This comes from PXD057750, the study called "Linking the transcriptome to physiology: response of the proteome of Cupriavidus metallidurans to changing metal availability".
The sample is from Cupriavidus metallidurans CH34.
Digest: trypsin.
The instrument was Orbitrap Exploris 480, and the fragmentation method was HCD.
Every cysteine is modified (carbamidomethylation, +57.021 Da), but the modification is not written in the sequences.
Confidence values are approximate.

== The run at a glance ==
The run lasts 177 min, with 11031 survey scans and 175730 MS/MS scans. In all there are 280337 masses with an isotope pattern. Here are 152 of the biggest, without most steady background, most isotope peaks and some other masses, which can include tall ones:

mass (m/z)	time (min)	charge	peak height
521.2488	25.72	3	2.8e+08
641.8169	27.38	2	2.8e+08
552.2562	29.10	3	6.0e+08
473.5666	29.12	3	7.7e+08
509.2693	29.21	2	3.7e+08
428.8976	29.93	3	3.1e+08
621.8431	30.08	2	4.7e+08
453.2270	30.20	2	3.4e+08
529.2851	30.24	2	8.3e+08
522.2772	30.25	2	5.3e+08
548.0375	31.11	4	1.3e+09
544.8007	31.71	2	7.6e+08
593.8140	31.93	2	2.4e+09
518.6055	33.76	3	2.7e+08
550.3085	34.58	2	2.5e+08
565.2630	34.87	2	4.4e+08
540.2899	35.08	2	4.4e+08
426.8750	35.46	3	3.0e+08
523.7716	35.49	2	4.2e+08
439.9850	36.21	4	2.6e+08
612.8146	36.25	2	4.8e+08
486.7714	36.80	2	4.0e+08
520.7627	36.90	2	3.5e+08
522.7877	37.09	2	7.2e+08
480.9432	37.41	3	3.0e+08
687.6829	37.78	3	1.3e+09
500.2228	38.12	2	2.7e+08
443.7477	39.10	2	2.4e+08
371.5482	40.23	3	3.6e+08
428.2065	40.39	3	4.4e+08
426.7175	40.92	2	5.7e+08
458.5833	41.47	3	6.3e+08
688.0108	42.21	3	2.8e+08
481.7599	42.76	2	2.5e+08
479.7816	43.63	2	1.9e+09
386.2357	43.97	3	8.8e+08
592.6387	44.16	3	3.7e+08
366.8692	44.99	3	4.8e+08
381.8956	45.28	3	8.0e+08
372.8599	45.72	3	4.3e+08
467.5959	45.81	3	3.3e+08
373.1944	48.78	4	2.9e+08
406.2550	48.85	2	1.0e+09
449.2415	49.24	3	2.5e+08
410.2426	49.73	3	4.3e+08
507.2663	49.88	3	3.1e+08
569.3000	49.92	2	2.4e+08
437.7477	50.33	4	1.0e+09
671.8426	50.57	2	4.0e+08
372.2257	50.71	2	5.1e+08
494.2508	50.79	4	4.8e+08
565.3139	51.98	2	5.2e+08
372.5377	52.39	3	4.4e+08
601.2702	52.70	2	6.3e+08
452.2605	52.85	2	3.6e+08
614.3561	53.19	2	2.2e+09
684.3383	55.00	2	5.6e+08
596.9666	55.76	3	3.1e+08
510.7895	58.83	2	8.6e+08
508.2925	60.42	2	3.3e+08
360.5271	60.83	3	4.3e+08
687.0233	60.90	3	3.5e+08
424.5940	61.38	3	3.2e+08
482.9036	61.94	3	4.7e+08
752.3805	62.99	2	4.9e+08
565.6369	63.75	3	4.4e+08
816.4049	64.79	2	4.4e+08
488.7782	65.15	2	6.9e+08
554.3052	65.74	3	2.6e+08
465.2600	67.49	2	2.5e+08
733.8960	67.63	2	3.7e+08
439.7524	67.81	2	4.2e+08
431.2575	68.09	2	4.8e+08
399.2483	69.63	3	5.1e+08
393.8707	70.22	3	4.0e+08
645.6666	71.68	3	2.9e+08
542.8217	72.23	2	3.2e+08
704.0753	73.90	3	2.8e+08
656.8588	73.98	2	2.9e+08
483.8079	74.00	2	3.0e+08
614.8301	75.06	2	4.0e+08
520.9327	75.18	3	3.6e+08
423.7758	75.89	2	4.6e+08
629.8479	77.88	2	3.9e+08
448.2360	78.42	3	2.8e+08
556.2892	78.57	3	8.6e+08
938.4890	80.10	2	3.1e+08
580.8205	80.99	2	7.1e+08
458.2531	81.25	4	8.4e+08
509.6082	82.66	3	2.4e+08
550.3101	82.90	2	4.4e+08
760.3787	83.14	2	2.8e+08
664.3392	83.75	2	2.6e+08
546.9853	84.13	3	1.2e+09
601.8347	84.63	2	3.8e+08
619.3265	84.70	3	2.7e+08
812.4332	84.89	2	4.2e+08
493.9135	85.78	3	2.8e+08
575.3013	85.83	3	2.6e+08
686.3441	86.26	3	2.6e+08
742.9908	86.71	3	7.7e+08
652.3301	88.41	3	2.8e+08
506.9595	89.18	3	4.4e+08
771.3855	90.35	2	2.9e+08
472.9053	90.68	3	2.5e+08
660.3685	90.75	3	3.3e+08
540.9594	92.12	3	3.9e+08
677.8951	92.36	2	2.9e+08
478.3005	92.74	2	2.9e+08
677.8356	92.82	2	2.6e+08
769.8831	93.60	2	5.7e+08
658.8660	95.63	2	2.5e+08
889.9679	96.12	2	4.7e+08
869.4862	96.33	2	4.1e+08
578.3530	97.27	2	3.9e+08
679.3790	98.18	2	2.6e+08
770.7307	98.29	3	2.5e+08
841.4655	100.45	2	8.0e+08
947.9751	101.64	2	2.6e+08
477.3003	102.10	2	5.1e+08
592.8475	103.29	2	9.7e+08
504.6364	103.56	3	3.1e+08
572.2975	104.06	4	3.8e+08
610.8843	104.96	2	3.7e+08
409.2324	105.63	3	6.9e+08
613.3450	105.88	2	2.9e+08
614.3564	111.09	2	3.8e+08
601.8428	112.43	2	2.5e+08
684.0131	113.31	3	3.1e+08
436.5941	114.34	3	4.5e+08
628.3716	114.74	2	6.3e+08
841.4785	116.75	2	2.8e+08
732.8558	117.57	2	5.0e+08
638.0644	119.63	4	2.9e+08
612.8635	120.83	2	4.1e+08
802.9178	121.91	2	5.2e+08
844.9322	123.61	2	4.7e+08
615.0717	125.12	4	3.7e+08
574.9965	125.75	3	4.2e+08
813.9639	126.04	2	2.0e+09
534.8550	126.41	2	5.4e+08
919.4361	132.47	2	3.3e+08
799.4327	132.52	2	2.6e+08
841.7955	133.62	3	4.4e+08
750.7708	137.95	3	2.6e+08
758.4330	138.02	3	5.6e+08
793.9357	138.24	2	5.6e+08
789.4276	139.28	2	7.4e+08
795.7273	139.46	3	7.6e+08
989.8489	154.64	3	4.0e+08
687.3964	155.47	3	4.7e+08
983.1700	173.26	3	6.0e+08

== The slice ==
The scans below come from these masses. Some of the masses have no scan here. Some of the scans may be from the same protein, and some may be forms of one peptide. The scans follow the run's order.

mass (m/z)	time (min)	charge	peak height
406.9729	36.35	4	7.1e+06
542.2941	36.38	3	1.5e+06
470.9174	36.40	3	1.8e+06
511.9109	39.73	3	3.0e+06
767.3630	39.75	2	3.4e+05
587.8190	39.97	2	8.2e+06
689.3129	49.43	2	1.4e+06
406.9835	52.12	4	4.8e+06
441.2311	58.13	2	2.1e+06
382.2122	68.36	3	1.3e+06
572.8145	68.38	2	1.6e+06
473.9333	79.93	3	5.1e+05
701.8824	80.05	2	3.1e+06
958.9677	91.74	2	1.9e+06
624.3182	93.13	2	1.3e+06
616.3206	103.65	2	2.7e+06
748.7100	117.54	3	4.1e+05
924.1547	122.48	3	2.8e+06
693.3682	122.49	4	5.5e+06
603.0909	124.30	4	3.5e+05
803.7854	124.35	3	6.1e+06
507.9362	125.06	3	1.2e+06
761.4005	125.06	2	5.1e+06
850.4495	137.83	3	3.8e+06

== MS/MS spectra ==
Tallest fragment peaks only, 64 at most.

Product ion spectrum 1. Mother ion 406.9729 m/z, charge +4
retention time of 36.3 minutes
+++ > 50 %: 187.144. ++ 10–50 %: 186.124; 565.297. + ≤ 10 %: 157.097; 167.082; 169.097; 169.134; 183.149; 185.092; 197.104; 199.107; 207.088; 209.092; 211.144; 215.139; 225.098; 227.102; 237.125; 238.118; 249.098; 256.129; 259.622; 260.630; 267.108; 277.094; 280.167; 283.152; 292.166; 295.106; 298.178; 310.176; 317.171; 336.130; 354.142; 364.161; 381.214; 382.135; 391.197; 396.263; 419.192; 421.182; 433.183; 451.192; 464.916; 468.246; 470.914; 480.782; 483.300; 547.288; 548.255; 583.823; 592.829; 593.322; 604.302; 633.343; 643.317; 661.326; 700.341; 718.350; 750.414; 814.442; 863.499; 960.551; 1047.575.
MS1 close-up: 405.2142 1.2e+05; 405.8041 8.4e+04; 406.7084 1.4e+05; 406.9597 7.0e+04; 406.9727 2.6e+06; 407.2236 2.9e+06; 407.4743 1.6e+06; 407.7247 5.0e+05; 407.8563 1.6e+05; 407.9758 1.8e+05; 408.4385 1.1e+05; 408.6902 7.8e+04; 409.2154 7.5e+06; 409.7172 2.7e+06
Peak annotations:
| m/z | ion |
|---|---|
| 310.176 | y(2) +YK |
| 381.214 | y(3) +A |
| 468.246 | y(4) +S |
| 565.297 | y(5) +P |
| 283.152 | y(5) 2+ |
| 750.414 | y(7) +GK |
| 863.499 | y(8) +L |
| 960.551 | y(9) +P |
| 480.782 | y(9) 2+ |
| 1047.575 | y(10) +S |
| 592.829 | y(11) 2+ +H |
| 470.914 | y(13) 3+ +PE |
| 215.139 | b(2) +TL |
| 292.166 | y(2)-H2O |
| 547.288 | y(5)-H2O |
| 583.823 | y(11)-H2O 2+ |
| 187.144 | a(2) |
| 157.097 | int(SP-CO) |
| 167.082 | int(SP-H2O) |
| 183.149 | int(LP-CO) |
| 185.092 | int(SP) |
| 186.124 | int(GK) |
| 197.104 | int(HS-CO) |
| 199.107 | int(PE-CO) |
| 207.088 | int(HS-H2O) |
| 209.092 | int(PE-H2O) |
| 211.144 | int(LP) |
| 225.098 | int(HS) |
| 227.102 | int(PE) |
| 238.118 | int(PSA-H2O) |
| 249.098 | int(EH-H2O) |
| 256.129 | int(PSA) |
| 267.108 | int(EH) |
| 280.167 | int(SPL-H2O) |
| 298.178 | int(SPL) |
| 336.130 | int(EHS-H2O) |
| 354.142 | int(EHS) |
| 364.161 | int(PEH) |
| 396.263 | int(PLGK) |
| 419.192 | int(PSAY) |
| 451.192 | int(PEHS) |
| 661.326 | int(PEHSPL) |
Sequence: TLPEHSPLGKPSAYK, 99%
From: NADPH-dependent 7-cyano-7-deazaguanine reductase (queF, Q1LRI7)

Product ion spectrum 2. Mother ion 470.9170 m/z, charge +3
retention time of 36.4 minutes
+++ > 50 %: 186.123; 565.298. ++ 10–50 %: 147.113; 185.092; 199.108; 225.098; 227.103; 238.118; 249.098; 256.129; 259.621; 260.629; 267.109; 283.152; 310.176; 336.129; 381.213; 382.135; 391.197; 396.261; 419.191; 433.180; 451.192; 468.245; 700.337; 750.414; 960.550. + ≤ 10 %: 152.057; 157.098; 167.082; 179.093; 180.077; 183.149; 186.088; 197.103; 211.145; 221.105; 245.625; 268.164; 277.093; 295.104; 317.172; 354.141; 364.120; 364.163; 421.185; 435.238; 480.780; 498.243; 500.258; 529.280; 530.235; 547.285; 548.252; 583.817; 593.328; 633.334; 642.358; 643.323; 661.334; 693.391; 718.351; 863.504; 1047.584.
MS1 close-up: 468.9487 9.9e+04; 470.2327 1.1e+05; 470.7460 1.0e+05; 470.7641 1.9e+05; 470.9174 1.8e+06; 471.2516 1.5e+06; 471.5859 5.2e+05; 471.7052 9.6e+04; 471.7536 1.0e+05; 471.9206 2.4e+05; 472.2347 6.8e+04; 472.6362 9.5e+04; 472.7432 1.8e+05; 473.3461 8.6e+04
Against scan 1, this peptide measures about 214.13 Da lighter. The peaks in common include scan 1's y(4), y(5), y(5) 2+, y(7), y(8), y(9), y(9) 2+ and y(10).
Peak annotations:
| m/z | ion |
|---|---|
| 147.113 | y(1) +K |
| 310.176 | y(2) +Y |
| 381.213 | y(3) +A |
| 468.245 | y(4) +S |
| 565.298 | y(5) +P |
| 283.152 | y(5) 2+ |
| 693.391 | y(6) +K |
| 750.414 | y(7) +G |
| 863.504 | y(8) +L |
| 960.550 | y(9) +P |
| 480.780 | y(9) 2+ |
| 1047.584 | y(10) +S |
| 227.103 | b(2) +PE |
| 364.163 | b(3) +H |
| 451.192 | b(4) +S |
| 548.252 | b(5) +P |
| 661.334 | b(6) +L |
| 718.351 | b(7) +G |
| 547.285 | y(5)-H2O |
| 583.817 | y(11)-H2O 2+ |
| 433.180 | b(4)-H2O |
| 530.235 | b(5)-H2O |
| 643.323 | b(6)-H2O |
| 700.337 | b(7)-H2O |
| 199.108 | a(2) |
| 633.334 | a(6) |
| 157.098 | int(SP-CO) |
| 167.082 | int(SP-H2O) |
| 183.149 | int(PL-CO) |
| 185.092 | int(SP) |
| 186.123 | int(GK) |
| 197.103 | int(HS-CO) |
| 211.145 | int(PL) |
| 225.098 | int(HS) |
| 238.118 | int(PSA-H2O) |
| 249.098 | int(EH-H2O) |
| 256.129 | int(PSA) |
| 267.109 | int(EH) |
| 268.164 | int(PLG) |
| 336.129 | int(EHS-H2O) |
| 354.141 | int(EHS) |
| 396.261 | int(PLGK) |
| 419.191 | int(PSAY) |
| 435.238 | int(HSPL) |
Sequence: PEHSPLGKPSAYK, 99%
From: NADPH-dependent 7-cyano-7-deazaguanine reductase (queF, Q1LRI7)

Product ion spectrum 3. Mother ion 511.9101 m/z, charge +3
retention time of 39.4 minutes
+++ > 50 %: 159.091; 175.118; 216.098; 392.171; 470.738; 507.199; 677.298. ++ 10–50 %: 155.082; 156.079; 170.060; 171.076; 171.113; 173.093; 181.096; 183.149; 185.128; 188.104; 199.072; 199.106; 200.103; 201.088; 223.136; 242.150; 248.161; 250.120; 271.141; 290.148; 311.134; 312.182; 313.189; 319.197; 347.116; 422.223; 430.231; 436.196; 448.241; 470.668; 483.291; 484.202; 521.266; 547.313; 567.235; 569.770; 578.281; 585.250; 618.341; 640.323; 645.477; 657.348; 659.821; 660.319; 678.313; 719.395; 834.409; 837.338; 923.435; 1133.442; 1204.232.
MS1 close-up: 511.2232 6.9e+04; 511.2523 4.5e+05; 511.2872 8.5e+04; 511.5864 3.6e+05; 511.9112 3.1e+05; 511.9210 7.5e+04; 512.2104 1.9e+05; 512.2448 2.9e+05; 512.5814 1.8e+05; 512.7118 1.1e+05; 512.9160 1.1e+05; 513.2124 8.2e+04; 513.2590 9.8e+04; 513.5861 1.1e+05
Peak annotations:
| m/z | ion |
|---|---|
| 175.118 | y(1) +R |
| 223.136 | y(3) 2+ +NR |
| 657.348 | y(5) +PD |
| 422.223 | y(6) 2+ +W |
| 470.738 | y(7) 2+ +P |
| 521.266 | y(8) 2+ +T |
| 578.281 | y(9) 2+ +N |
| 659.821 | y(10) 2+ +Y |
| 216.098 | b(2) +TN |
| 640.323 | y(5)-NH3 |
| 923.435 | y(7)-NH3 |
| 569.770 | y(9)-NH3 2+ |
| 199.072 | b(2)-NH3 |
| 188.104 | a(2) |
| 159.091 | W immonium |
| 660.319 | y(10) 2+ iso1 |
Sequence: TNYNTPWPDNRR, 99%
From: NADPH-dependent 7-cyano-7-deazaguanine reductase (queF, Q1LRI7)

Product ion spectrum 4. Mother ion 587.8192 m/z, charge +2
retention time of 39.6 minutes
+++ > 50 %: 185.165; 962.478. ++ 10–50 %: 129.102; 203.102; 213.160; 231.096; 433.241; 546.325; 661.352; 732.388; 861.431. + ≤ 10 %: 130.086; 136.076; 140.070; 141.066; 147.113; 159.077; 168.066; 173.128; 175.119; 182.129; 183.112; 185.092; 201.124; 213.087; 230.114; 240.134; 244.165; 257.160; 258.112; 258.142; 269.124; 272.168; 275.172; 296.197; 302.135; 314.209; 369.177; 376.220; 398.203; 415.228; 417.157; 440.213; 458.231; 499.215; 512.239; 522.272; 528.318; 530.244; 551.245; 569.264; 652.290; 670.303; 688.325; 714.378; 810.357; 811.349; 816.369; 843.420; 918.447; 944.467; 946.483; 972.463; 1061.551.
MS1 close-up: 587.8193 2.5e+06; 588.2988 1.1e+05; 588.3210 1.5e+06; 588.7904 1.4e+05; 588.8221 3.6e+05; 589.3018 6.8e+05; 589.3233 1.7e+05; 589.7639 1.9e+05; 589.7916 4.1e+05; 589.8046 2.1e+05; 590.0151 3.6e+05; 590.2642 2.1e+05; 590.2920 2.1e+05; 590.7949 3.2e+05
Peak annotations:
| m/z | ion |
|---|---|
| 147.113 | y(1) +K |
| 275.172 | y(2) +Q |
| 376.220 | y(3) +T |
| 433.241 | y(4) +G |
| 546.325 | y(5) +L |
| 661.352 | y(6) +D |
| 732.388 | y(7) +A |
| 861.431 | y(8) +E |
| 962.478 | y(9) +T |
| 1061.551 | y(10) +V |
| 213.160 | b(2) +LV |
| 314.209 | b(3) +T |
| 129.102 | y(1)-H2O |
| 130.086 | y(1)-NH3 |
| 257.160 | y(2)-H2O |
| 258.142 | y(2)-NH3 |
| 415.228 | y(4)-H2O |
| 528.318 | y(5)-H2O |
| 714.378 | y(7)-H2O |
| 843.420 | y(8)-H2O |
| 944.467 | y(9)-H2O |
| 522.272 | y(10)-H2O 2+ |
| 296.197 | b(3)-H2O |
| 185.165 | a(2) |
| 141.066 | int(GT-H2O) |
| 159.077 | int(GT) |
| 173.128 | int(VT-CO) |
| 183.112 | int(VT-H2O) |
| 201.124 | int(VT) |
| 203.102 | int(TE-CO) |
| 213.087 | int(TE-H2O) |
| 230.114 | int(TQ) |
| 231.096 | int(TE) |
| 302.135 | int(TEA) |
Sequence: LVTEADLGTQK, 99%
From: NADPH-dependent 7-cyano-7-deazaguanine reductase (queF, Q1LRI7)

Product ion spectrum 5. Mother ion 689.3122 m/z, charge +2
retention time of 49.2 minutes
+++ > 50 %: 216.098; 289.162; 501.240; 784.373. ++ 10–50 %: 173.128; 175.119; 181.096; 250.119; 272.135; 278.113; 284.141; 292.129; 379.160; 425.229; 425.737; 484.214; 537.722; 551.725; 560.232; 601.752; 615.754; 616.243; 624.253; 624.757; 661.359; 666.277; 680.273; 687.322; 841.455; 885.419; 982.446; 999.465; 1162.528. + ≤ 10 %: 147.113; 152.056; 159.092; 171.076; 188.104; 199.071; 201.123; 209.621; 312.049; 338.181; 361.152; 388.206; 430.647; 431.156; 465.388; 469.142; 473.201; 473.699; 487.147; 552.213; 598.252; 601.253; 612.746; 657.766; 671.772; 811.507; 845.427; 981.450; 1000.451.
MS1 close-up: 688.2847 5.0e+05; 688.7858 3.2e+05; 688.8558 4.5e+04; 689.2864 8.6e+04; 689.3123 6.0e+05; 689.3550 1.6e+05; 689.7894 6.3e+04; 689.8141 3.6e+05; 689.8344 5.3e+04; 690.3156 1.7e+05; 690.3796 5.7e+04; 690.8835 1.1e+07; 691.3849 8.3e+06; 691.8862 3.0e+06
Against scan 3, the neutral mass is about 156.10 Da lighter. The peaks in common include scan 3's b(2) and y(1). Shifted by that mass: that scan's y(5) to 501.240 (y(4) here).
Peak annotations:
| m/z | ion |
|---|---|
| 175.119 | y(1) +R |
| 289.162 | y(2) +N |
| 501.240 | y(4) +PD |
| 687.322 | y(5) +W |
| 784.373 | y(6) +P |
| 885.419 | y(7) +T |
| 999.465 | y(8) +N |
| 1162.528 | y(9) +Y |
| 216.098 | b(2) +TN |
| 379.160 | b(3) +Y |
| 272.135 | y(2)-NH3 |
| 484.214 | y(4)-NH3 |
| 981.450 | y(8)-H2O |
| 982.446 | y(8)-NH3 |
| 199.071 | b(2)-NH3 |
| 361.152 | b(3)-H2O |
| 188.104 | a(2) |
| 250.119 | int(NY-CO) |
| 278.113 | int(NY) |
| 284.141 | int(PW) |
| 159.092 | W immonium |
Sequence: TNYNTPWPDNR, 99%
From: NADPH-dependent 7-cyano-7-deazaguanine reductase (queF, Q1LRI7)

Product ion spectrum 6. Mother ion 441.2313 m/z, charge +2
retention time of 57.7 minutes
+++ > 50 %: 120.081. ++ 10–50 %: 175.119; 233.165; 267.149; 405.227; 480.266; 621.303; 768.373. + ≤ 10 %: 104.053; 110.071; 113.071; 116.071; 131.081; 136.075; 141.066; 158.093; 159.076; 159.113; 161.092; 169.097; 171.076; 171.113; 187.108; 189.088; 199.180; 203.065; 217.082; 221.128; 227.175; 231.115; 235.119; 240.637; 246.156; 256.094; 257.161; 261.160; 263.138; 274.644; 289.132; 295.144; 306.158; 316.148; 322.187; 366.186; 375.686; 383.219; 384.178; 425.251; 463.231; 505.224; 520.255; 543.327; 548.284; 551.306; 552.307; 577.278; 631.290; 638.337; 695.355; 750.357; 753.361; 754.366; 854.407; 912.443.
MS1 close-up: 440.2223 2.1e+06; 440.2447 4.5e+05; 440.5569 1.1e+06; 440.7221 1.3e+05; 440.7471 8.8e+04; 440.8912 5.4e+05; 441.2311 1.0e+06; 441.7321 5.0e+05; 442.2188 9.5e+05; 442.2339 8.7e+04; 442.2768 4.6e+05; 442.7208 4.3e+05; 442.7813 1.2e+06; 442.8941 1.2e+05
Peak annotations:
| m/z | ion |
|---|---|
| 175.119 | y(1) +R |
| 306.158 | y(2) +M |
| 405.227 | y(3) +V |
| 520.255 | y(4) +D |
| 621.303 | y(5) +T |
| 768.373 | y(6) +F |
| 261.160 | b(2) +IF |
| 158.093 | y(1)-NH3 |
| 289.132 | y(2)-NH3 |
| 750.357 | y(6)-H2O |
| 375.686 | y(6)-H2O 2+ |
| 233.165 | a(2) |
| 189.088 | int(TD-CO) |
| 217.082 | int(TD) |
| 231.115 | int(VM) |
| 316.148 | int(TDV) |
| 104.053 | M immonium |
| 120.081 | F immonium |
Sequence: IFTDVMR, 99%
From: NADPH-dependent 7-cyano-7-deazaguanine reductase (queF, Q1LRI7)

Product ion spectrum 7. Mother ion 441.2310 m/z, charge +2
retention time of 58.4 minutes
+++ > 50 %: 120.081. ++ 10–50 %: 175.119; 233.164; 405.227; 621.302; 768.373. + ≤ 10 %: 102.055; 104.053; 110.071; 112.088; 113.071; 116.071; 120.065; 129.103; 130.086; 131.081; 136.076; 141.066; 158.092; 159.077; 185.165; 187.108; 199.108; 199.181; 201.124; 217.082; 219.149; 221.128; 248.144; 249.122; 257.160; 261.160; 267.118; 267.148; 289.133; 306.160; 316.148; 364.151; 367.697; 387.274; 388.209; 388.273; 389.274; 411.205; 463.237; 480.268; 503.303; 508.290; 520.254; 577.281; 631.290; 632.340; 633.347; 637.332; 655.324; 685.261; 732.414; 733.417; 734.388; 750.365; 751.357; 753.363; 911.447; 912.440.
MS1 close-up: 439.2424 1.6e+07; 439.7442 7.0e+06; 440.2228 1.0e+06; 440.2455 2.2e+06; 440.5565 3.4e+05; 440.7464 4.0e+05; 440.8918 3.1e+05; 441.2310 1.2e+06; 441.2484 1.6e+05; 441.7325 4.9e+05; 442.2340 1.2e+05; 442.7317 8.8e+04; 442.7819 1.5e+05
The same precursor as scan 6. Recurring here: scan 6's b(2), y(1), y(2), y(3), y(4), y(5) and y(6).
Peak annotations:
| m/z | ion |
|---|---|
| 175.119 | y(1) +R |
| 306.160 | y(2) +M |
| 405.227 | y(3) +V |
| 520.254 | y(4) +D |
| 621.302 | y(5) +T |
| 768.373 | y(6) +F |
| 261.160 | b(2) +IF |
| 158.092 | y(1)-NH3 |
| 289.133 | y(2)-NH3 |
| 750.365 | y(6)-H2O |
| 233.164 | a(2) |
| 217.082 | int(TD) |
| 221.128 | int(FT-CO) |
| 249.122 | int(FT) |
| 316.148 | int(TDV) |
| 364.151 | int(FTD) |
| 104.053 | M immonium |
| 112.088 | R-NH3 immonium |
| 120.081 | F immonium |
Sequence: IFTDVMR, 99%
From: NADPH-dependent 7-cyano-7-deazaguanine reductase (queF, Q1LRI7)

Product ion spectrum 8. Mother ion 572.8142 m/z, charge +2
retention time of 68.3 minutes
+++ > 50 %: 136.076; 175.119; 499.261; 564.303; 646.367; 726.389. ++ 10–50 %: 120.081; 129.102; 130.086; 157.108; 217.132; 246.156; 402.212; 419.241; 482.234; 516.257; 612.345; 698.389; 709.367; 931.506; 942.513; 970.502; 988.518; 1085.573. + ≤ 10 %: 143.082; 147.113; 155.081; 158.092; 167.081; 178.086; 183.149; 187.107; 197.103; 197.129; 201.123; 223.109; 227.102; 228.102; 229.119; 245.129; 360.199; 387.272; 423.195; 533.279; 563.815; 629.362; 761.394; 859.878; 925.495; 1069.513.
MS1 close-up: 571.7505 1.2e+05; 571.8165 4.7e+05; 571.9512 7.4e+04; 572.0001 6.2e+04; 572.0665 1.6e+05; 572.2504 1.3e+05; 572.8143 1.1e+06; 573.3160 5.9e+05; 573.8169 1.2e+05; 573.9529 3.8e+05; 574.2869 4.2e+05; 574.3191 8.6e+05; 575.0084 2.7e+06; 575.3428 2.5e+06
Peak annotations:
| m/z | ion |
|---|---|
| 175.119 | y(1) +R |
| 419.241 | y(3) +PF |
| 533.279 | y(4) +N |
| 646.367 | y(5) +I |
| 761.394 | y(6) +D |
| 931.506 | y(8) +GL |
| 988.518 | y(9) +G |
| 499.261 | b(5) |
| 612.345 | b(6) +I |
| 726.389 | b(7) +N |
| 970.502 | b(9) +PF |
| 157.108 | y(1)-H2O |
| 158.092 | y(1)-NH3 |
| 402.212 | y(3)-NH3 |
| 516.257 | y(4)-NH3 |
| 197.103 | b(2)-NH3 |
| 482.234 | b(5)-NH3 |
| 709.367 | b(7)-NH3 |
| 698.389 | a(7) |
| 942.513 | a(9) |
| 563.815 | precursor-H2O 2+ |
| 564.303 | precursor-NH3 2+ |
| 201.123 | int(LD-CO) |
| 217.132 | int(PF-CO) |
| 229.119 | int(LD) |
| 245.129 | int(PF) |
| 120.081 | F immonium |
Sequence: RGGLDINPFR, 99%
From: NADPH-dependent 7-cyano-7-deazaguanine reductase (queF, Q1LRI7)

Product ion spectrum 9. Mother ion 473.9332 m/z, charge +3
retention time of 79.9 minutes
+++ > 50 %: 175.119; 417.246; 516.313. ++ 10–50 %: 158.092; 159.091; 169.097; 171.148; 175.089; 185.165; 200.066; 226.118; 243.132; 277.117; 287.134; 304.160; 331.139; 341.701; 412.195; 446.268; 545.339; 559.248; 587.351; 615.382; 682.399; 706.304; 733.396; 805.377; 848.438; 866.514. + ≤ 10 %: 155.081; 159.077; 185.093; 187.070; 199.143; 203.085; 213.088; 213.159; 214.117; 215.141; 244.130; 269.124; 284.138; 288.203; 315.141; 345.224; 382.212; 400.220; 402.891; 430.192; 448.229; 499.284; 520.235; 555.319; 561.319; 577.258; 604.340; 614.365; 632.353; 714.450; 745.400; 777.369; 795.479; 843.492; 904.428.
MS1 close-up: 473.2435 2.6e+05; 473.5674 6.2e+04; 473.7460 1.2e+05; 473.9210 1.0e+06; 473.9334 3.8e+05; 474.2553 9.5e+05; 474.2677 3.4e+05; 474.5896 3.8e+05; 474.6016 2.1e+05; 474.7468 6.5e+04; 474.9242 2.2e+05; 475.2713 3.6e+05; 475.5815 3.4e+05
Peak annotations:
| m/z | ion |
|---|---|
| 175.119 | y(1) +R |
| 288.203 | y(2) +L |
| 446.268 | y(4) +GT |
| 545.339 | y(5) +V |
| 682.399 | y(6) +H |
| 341.701 | y(6) 2+ |
| 795.479 | y(7) +I |
| 866.514 | y(8) +A |
| 555.319 | y(10) 2+ +GW |
| 402.891 | y(11) 3+ +P |
| 214.117 | b(3) +AAA |
| 158.092 | y(1)-NH3 |
| 226.118 | int(APG) |
| 315.141 | int(GWA) |
| 412.195 | int(APGW) |
| 159.091 | W immonium |
Sequence: AAAPGWAIHVGTLR, 99%
From: Peptidase, M23B subfamily (nlpD, Q1LPK3)
Likely interfering peptide: ADDKFEVVVLER, 3+, precursor 473.92. Ions: b(2) 187.070, y(2) 304.160, y(3) 417.246, b(4) 430.192, y(4) 516.313, b(5) 577.258, y(5) 615.382, b(6) 706.304, y(6) 714.450, y(7) 843.492

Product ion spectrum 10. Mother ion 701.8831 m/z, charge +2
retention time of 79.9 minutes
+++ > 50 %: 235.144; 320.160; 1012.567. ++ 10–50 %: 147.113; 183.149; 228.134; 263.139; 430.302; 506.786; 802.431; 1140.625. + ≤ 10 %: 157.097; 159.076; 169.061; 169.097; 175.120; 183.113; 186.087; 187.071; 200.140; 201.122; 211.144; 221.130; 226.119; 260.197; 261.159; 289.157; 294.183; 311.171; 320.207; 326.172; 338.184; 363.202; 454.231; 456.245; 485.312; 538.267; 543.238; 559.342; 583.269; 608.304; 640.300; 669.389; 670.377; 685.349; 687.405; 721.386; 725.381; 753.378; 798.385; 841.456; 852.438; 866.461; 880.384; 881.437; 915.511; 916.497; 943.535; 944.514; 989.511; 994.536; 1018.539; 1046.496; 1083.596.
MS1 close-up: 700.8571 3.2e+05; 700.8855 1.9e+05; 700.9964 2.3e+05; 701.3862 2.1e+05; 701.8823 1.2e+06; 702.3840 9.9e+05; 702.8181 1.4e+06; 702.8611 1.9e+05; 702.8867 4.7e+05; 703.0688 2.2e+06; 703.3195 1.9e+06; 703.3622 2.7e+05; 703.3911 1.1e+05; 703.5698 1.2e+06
Peak annotations:
| m/z | ion |
|---|---|
| 147.113 | y(1) +K |
| 260.197 | y(2) +L |
| 430.302 | y(4) +GL |
| 559.342 | y(5) +E |
| 687.405 | y(6) +Q |
| 802.431 | y(7) +D |
| 915.511 | y(8) +I |
| 1012.567 | y(9) +P |
| 506.786 | y(9) 2+ |
| 1083.596 | y(10) +A |
| 1140.625 | y(11) +G |
| 263.139 | b(2) +YV |
| 320.160 | b(3) +G |
| 669.389 | y(6)-H2O |
| 670.377 | y(6)-NH3 |
| 235.144 | a(2) |
| 157.097 | int(VG) |
| 159.076 | int(EG-CO) |
| 169.061 | int(EG-H2O) |
| 169.097 | int(AP) |
| 183.149 | int(PI-CO) |
| 187.071 | int(EG) |
| 211.144 | int(PI) |
| 226.119 | int(GAP) |
| 228.134 | int(VGA) |
| 326.172 | int(PID) |
| 454.231 | int(PIDQ) |
| 583.269 | int(PIDQE) |
Sequence: YVGAPIDQEGLLK, 99%
From: NADPH-dependent 7-cyano-7-deazaguanine reductase (queF, Q1LRI7)

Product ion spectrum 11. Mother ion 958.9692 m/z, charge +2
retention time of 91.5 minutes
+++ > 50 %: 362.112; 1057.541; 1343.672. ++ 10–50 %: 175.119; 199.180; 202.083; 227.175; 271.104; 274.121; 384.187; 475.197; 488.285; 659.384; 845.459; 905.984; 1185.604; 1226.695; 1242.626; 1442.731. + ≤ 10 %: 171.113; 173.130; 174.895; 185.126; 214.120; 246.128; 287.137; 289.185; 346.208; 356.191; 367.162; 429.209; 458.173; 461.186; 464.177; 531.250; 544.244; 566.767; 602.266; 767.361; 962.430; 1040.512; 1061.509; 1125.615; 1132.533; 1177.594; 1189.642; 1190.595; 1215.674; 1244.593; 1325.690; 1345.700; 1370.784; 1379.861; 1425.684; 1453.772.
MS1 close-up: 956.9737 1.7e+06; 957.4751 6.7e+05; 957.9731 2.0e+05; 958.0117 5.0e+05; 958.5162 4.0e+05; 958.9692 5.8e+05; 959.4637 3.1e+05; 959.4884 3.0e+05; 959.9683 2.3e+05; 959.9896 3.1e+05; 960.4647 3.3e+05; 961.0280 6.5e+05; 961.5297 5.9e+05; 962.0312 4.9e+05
Peak annotations:
| m/z | ion |
|---|---|
| 175.119 | y(1) +R |
| 659.384 | y(6) |
| 845.459 | y(7) +W |
| 1057.541 | y(9) +PD |
| 1185.604 | y(10) +Q |
| 1242.626 | y(11) +G |
| 1343.672 | y(12) +T |
| 1442.731 | y(13) +V |
| 202.083 | b(2) +SN |
| 362.112 | b(3) +C |
| 475.197 | b(4) +L |
| 1040.512 | y(9)-NH3 |
| 458.173 | b(4)-NH3 |
| 246.128 | int(CL-CO) |
| 274.121 | int(CL) |
| 287.137 | int(TGQ) |
| 384.187 | int(TGQP) |
Sequence: SNCLVTGQPDWGSVQIR, 99%
From: NADPH-dependent 7-cyano-7-deazaguanine reductase (queF, Q1LRI7)

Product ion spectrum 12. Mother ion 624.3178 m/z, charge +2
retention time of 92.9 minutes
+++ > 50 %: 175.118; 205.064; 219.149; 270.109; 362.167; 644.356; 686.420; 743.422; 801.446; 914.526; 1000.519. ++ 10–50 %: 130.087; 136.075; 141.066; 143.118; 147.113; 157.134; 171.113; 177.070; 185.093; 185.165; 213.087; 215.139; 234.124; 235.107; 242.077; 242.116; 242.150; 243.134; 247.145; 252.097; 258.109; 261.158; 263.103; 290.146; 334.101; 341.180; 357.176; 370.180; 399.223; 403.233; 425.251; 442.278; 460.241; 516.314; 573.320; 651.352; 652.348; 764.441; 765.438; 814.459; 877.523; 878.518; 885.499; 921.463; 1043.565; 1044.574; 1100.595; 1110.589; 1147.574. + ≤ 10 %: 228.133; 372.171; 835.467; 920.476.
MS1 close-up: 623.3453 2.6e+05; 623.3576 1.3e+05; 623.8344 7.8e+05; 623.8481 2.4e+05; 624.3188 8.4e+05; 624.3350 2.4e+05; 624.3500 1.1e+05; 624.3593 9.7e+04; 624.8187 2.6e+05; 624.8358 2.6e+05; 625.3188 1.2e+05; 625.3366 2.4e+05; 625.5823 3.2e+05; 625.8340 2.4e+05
Peak annotations:
| m/z | ion |
|---|---|
| 175.118 | y(1) +R |
| 290.146 | y(2) +D |
| 403.233 | y(3) +L |
| 516.314 | y(4) +L |
| 686.420 | y(6) +GL |
| 801.446 | y(7) +D |
| 914.526 | y(8) +L |
| 1043.565 | y(9) +E |
| 1100.595 | y(10) +G |
| 205.064 | b(2) +M(ox)G |
| 141.066 | b(2)-CH4SO |
| 270.109 | b(3)-CH4SO |
| 177.070 | a(2) |
| 399.223 | int(LDGL) |
| 1044.574 | y(9) iso1 |
Sequence: M(ox)GELDGLLLDR, 99%
From: NADPH-dependent 7-cyano-7-deazaguanine reductase (queF, Q1LRI7)
Likely interfering peptide: VFDAAVAMGPLR, 2+, precursor 623.83. Ions: b(2) 247.145, y(4) 442.278, y(5) 573.320, y(6) 644.356, y(7) 743.422, y(8) 814.459, y(9) 885.499, y(10) 1000.519

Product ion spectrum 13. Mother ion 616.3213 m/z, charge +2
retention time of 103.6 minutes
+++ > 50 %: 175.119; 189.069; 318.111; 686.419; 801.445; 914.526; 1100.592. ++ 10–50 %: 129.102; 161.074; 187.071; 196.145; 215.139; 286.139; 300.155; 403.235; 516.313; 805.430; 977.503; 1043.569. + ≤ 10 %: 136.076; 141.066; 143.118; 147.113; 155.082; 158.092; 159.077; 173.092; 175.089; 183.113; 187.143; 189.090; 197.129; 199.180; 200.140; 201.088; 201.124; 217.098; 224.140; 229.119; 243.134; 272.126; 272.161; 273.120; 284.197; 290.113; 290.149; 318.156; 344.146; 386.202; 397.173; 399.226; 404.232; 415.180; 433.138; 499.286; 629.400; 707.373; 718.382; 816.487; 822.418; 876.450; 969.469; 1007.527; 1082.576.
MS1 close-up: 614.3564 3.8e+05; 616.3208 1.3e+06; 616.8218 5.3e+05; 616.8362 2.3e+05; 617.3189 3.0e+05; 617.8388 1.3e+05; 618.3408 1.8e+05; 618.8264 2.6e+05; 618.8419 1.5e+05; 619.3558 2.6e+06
Against scan 12, this peptide measures about 15.99 Da lighter. Recurring here: that scan's y(1), y(2), y(4), y(6), y(7), y(8), y(9) and y(10). Moved by the same mass: scan 12's b(2) to 189.069.
Peak annotations:
| m/z | ion |
|---|---|
| 175.119 | y(1) +R |
| 290.149 | y(2) +D |
| 516.313 | y(4) +LL |
| 629.400 | y(5) +L |
| 686.419 | y(6) +G |
| 801.445 | y(7) +D |
| 914.526 | y(8) +L |
| 1043.569 | y(9) +E |
| 1100.592 | y(10) +G |
| 189.069 | b(2) +MG |
| 318.111 | b(3) +E |
| 158.092 | y(1)-NH3 |
| 273.120 | y(2)-NH3 |
| 386.202 | y(3)-NH3 |
| 499.286 | y(4)-NH3 |
| 1082.576 | y(10)-H2O |
| 161.074 | a(2) |
| 290.113 | a(3) |
| 159.077 | int(GE-CO) |
| 187.071 | int(GE) |
| 201.124 | int(LD-CO) |
| 215.139 | int(EL-CO) |
| 229.119 | int(LD) |
| 243.134 | int(EL) |
| 284.197 | int(GLL) |
| 286.139 | int(LDG) |
| 300.155 | int(GEL) |
| 399.226 | int(LDGL) |
| 415.180 | int(GELD) |
Sequence: MGELDGLLLDR, 99%
From: NADPH-dependent 7-cyano-7-deazaguanine reductase (queF, Q1LRI7)

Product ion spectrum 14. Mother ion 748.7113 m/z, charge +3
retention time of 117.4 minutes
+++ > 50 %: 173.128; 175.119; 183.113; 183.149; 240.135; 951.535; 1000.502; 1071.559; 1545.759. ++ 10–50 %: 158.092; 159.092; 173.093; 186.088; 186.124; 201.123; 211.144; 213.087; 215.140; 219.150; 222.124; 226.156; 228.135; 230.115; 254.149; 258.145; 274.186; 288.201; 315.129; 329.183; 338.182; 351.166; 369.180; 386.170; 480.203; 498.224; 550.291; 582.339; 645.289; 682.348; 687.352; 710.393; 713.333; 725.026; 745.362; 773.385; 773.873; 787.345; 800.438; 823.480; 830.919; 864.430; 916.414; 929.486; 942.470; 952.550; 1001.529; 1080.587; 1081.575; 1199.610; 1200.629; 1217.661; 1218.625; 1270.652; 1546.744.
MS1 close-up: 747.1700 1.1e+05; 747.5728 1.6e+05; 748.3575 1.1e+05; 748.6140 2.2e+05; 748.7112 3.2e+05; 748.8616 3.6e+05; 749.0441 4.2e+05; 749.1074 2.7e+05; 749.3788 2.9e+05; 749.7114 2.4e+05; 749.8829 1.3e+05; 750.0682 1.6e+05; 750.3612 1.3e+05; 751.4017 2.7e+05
Peak annotations:
| m/z | ion |
|---|---|
| 175.119 | y(1) +R |
| 274.186 | y(2) +V |
| 550.291 | y(4) +FE |
| 687.352 | y(5) +H |
| 800.438 | y(6) +L |
| 929.486 | y(7) +E |
| 1000.502 | y(8) +A |
| 1071.559 | y(9) +A |
| 1199.610 | y(10) +Q |
| 1270.652 | y(11) +A |
| 1545.759 | y(14) +GSM |
| 773.385 | y(14) 2+ |
| 201.123 | b(2) +VT |
| 329.183 | b(4) +AG |
| 158.092 | y(1)-NH3 |
| 183.113 | b(2)-H2O |
| 254.149 | b(3)-H2O |
| 682.348 | b(7)-NH3 |
| 173.128 | a(2) |
| 173.093 | int(TA) |
| 186.088 | int(GQ) |
| 230.115 | int(TAG) |
| 240.135 | int(IGS-H2O) |
| 258.145 | int(IGS) |
| 315.129 | int(GQE) |
Sequence: VTAGQEIGSMAQAAELHFEVR, 90%
From: Peptidase, M23B subfamily (nlpD, Q1LPK3)

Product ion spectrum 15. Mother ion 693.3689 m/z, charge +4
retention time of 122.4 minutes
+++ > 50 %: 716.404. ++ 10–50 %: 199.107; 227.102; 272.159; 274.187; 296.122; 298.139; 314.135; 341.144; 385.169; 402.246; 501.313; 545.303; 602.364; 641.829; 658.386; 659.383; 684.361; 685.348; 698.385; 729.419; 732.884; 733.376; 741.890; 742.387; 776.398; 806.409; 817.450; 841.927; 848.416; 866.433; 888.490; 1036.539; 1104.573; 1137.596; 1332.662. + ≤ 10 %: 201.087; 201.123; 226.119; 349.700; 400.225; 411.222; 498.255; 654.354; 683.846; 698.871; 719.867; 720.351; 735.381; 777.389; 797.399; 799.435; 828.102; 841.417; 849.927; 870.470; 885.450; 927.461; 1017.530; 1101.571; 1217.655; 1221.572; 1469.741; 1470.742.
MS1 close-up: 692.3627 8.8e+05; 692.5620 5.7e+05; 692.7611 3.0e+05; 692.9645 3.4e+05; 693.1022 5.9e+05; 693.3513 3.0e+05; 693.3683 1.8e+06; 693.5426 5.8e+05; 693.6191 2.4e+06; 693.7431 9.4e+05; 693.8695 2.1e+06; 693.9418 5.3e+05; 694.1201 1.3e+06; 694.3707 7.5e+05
Peak annotations:
| m/z | ion |
|---|---|
| 274.187 | y(2) +VR |
| 402.246 | y(3) +Q |
| 501.313 | y(4) +V |
| 602.364 | y(5) +T |
| 659.383 | y(6) +G |
| 716.404 | y(7) +G |
| 817.450 | y(8) +T |
| 888.490 | y(9) +A |
| 1017.530 | y(10) +E |
| 1104.573 | y(11) +S |
| 1217.655 | y(12) +L |
| 1332.662 | y(13) +D |
| 1469.741 | y(14) +H |
| 735.381 | y(14) 2+ |
| 654.354 | y(18) 3+ |
| 1101.571 | y(20) 2+ +LQ |
| 272.159 | b(3) +IAS |
| 498.255 | b(5) +PE |
| 698.385 | y(7)-H2O |
| 349.700 | y(7)-H2O 2+ |
| 799.435 | y(8)-H2O |
| 400.225 | y(8)-H2O 2+ |
| 870.470 | y(9)-H2O |
| 1036.539 | y(19)-NH3 2+ |
| 199.107 | int(PE-CO) |
| 201.087 | int(EA) |
| 201.123 | int(LS) |
| 227.102 | int(PE) |
| 296.122 | int(SPE-H2O) |
| 298.139 | int(PEA) |
| 314.135 | int(SPE) |
| 385.169 | int(ASPE) |
| 411.222 | int(PEAL) |
| 1470.742 | y(14) iso1 |
Sequence: IASPEALQQLLHHDLSEATGGTVQVR, 99%
From: NADPH-dependent 7-cyano-7-deazaguanine reductase (queF, Q1LRI7)

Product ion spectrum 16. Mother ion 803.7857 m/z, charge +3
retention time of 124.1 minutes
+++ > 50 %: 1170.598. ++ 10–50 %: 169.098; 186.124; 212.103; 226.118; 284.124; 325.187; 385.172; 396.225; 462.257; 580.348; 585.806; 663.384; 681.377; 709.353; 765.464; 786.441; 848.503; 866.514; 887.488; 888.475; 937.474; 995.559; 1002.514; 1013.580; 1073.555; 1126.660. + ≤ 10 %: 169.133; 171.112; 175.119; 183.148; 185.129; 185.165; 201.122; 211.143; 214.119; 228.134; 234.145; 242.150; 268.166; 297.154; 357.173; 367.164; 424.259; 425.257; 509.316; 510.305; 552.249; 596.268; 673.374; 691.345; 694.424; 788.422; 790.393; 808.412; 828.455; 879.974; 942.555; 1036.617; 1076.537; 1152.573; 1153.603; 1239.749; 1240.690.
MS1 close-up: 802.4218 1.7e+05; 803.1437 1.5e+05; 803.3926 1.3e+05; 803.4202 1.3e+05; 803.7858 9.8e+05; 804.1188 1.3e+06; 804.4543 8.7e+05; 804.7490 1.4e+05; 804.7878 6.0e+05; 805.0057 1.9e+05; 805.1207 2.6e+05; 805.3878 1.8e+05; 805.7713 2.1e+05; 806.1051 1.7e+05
Peak annotations:
| m/z | ion |
|---|---|
| 234.145 | y(2) +SK |
| 462.257 | y(4) +VE |
| 786.441 | y(7) +PNI |
| 887.488 | y(8) +T |
| 1002.514 | y(9) +D |
| 1073.555 | y(10) +A |
| 1170.598 | y(11) +P |
| 585.806 | y(11) 2+ |
| 186.124 | b(2) +GK |
| 510.305 | b(5) +PQV |
| 694.424 | b(7) +AL |
| 765.464 | b(8) +A |
| 866.514 | b(9) +T |
| 1013.580 | b(10) +F |
| 1126.660 | b(11) +I |
| 1239.749 | b(12) +I |
| 169.098 | b(2)-NH3 |
| 848.503 | b(9)-H2O |
| 995.559 | b(10)-H2O |
| 171.112 | int(VA) |
| 183.148 | int(IP-CO) |
| 185.129 | int(AL) |
| 211.143 | int(IP) |
| 212.103 | int(PN) |
| 226.118 | int(PQ) |
| 228.134 | int(QV) |
| 284.124 | int(PAD) |
| 325.187 | int(PQV) |
| 385.172 | int(PADT) |
| 396.225 | int(PQVA) |
| 424.259 | int(PNIV) |
| 580.348 | int(PQVALA) |
| 596.268 | int(PADTPN) |
Sequence: GKPQVALATFIIPADTPNIVESK, 99%
From: NADPH-dependent 7-cyano-7-deazaguanine reductase (queF, Q1LRI7)

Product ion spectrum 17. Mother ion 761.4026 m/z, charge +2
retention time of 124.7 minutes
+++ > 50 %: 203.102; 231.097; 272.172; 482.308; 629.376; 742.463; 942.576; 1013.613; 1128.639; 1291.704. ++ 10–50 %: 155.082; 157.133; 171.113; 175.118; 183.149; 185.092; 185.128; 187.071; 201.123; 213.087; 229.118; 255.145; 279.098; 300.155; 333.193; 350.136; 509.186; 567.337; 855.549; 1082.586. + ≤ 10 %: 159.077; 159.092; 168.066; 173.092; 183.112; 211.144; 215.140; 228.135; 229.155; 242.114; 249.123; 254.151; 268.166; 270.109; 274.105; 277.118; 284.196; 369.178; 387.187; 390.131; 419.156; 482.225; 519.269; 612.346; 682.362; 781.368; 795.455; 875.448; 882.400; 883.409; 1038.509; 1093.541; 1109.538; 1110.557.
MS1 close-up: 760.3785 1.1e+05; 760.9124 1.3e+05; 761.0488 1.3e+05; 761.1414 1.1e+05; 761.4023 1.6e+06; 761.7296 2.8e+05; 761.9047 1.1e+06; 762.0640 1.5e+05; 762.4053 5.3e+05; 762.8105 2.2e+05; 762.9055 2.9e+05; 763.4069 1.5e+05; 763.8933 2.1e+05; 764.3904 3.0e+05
Peak annotations:
| m/z | ion |
|---|---|
| 175.118 | y(1) +R |
| 272.172 | y(2) +P |
| 482.308 | y(4) +PI |
| 629.376 | y(5) +F |
| 742.463 | y(6) +L |
| 855.549 | y(7) +L |
| 942.576 | y(8) +S |
| 1013.613 | y(9) +A |
| 1128.639 | y(10) +D |
| 1291.704 | y(11) +Y |
| 231.097 | b(2) +TE |
| 509.186 | b(4) +YD |
| 255.145 | y(2)-NH3 |
| 612.346 | y(5)-NH3 |
| 213.087 | b(2)-H2O |
| 203.102 | a(2) |
| 159.077 | int(AS) |
| 183.112 | int(SL-H2O) |
| 183.149 | int(PI-CO) |
| 187.071 | int(DA) |
| 201.123 | int(SL) |
| 211.144 | int(PI) |
| 274.105 | int(DAS) |
| 279.098 | int(YD) |
| 350.136 | int(YDA) |
| 387.187 | int(DASL) |
Sequence: TEYDASLLFPIPR, 99%
From: NADPH-dependent 7-cyano-7-deazaguanine reductase (queF, Q1LRI7)

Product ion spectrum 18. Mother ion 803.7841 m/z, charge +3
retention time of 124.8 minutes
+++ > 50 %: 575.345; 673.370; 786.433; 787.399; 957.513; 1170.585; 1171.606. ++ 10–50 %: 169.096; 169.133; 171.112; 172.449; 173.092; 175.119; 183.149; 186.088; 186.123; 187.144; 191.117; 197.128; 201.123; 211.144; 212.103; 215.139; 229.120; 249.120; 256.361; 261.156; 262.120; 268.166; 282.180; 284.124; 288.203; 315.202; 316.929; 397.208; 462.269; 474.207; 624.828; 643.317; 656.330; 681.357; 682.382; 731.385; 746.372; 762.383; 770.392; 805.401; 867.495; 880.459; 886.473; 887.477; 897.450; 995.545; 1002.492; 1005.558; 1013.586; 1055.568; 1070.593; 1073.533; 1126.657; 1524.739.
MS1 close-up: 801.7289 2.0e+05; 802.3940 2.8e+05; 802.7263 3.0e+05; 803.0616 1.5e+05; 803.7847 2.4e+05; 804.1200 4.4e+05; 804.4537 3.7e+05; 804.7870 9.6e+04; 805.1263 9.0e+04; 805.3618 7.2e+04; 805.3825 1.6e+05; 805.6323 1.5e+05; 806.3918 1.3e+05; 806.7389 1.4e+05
Same precursor as scan 16. Recurring here: that scan's b(2), b(10), b(11), y(7), y(8), y(9), y(10) and y(11).
Peak annotations:
| m/z | ion |
|---|---|
| 575.345 | y(5) |
| 786.433 | y(7) +PN |
| 887.477 | y(8) +T |
| 1002.492 | y(9) +D |
| 1073.533 | y(10) +A |
| 1170.585 | y(11) +P |
| 186.123 | b(2) +GK |
| 1013.586 | b(10) |
| 1126.657 | b(11) +I |
| 173.092 | y(3)-H2O 2+ |
| 1055.568 | y(20)-NH3 2+ |
| 169.096 | b(2)-NH3 |
| 282.180 | int(IPA) |
| 284.124 | int(PAD) |
| 397.208 | int(IPAD) |
Sequence: GKPQVALATFIIPADTPNIVESK, 90%
From: NADPH-dependent 7-cyano-7-deazaguanine reductase (queF, Q1LRI7)

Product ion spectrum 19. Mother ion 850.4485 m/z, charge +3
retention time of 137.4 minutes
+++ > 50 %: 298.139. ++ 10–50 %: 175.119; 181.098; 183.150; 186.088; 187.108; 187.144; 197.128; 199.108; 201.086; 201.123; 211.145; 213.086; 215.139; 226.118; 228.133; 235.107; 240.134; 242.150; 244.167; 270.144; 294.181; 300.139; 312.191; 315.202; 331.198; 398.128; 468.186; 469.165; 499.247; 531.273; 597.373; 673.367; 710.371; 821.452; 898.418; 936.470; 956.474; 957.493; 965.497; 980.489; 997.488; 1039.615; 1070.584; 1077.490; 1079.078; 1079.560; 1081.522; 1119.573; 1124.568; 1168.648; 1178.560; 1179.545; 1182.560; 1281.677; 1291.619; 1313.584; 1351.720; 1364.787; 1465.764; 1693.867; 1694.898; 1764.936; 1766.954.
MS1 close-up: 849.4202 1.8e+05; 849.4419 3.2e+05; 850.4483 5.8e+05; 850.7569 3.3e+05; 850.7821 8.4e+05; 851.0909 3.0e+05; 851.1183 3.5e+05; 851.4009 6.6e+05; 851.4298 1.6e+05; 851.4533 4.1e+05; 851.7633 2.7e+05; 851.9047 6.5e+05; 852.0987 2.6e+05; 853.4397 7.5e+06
Peak annotations:
| m/z | ion |
|---|---|
| 187.144 | y(3) 2+ +LLK |
| 597.373 | y(5) +SH |
| 1039.615 | y(9) |
| 1168.648 | y(10) +E |
| 1364.787 | y(12) +PV |
| 1119.573 | y(20) 2+ |
| 199.108 | b(2) +PT |
| 312.191 | b(3) +L |
| 181.098 | b(2)-H2O |
| 294.181 | b(3)-H2O |
Sequence: PTLLSAEQEESPVEETLVSHLLK, 85%; alternatively other, 15%
From: NADPH-dependent 7-cyano-7-deazaguanine reductase (queF, Q1LRI7)

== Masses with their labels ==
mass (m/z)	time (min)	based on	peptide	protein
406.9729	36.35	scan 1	TLPEHSPLGKPSAYK	queF
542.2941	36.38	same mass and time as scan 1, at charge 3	TLPEHSPLGKPSAYK	queF
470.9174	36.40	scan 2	PEHSPLGKPSAYK	queF
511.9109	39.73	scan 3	TNYNTPWPDNRR	queF
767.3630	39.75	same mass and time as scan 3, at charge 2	TNYNTPWPDNRR	queF
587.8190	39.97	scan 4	LVTEADLGTQK	queF
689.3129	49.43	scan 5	TNYNTPWPDNR	queF
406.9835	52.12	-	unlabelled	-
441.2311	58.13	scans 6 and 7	IFTDVMR	queF
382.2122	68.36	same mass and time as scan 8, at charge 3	RGGLDINPFR	queF
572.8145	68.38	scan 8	RGGLDINPFR	queF
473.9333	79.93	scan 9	AAAPGWAIHVGTLR	nlpD
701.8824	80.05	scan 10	YVGAPIDQEGLLK	queF
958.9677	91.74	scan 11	SNCLVTGQPDWGSVQIR	queF
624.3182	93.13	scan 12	M(ox)GELDGLLLDR	queF
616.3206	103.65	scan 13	MGELDGLLLDR	queF
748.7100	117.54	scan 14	VTAGQEIGSMAQAAELHFEVR	nlpD
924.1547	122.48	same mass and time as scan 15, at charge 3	IASPEALQQLLHHDLSEATGGTVQVR	queF
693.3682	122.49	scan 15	IASPEALQQLLHHDLSEATGGTVQVR	queF
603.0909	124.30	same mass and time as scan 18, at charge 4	GKPQVALATFIIPADTPNIVESK	queF
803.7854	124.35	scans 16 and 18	GKPQVALATFIIPADTPNIVESK	queF
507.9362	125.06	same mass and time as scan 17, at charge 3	TEYDASLLFPIPR	queF
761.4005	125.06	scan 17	TEYDASLLFPIPR	queF
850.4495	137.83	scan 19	PTLLSAEQEESPVEETLVSHLLK	queF

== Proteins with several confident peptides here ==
- Scans 1, 2, 3, 4, 5, 6, 7, 8, 10, 11, 12, 13, 15, 16, 17, 18 and 19: 14 peptides of NADPH-dependent 7-cyano-7-deazaguanine reductase (queF, Q1LRI7). These scans cover residues 2-29, 64-86, 100-147, 159-211, 230-236 and 252-273 of its 277 residues.
- Scans 9 and 14: 2 peptides of Peptidase, M23B subfamily (nlpD, Q1LPK3). These scans cover residues 159-172 and 204-224 of its 240 residues.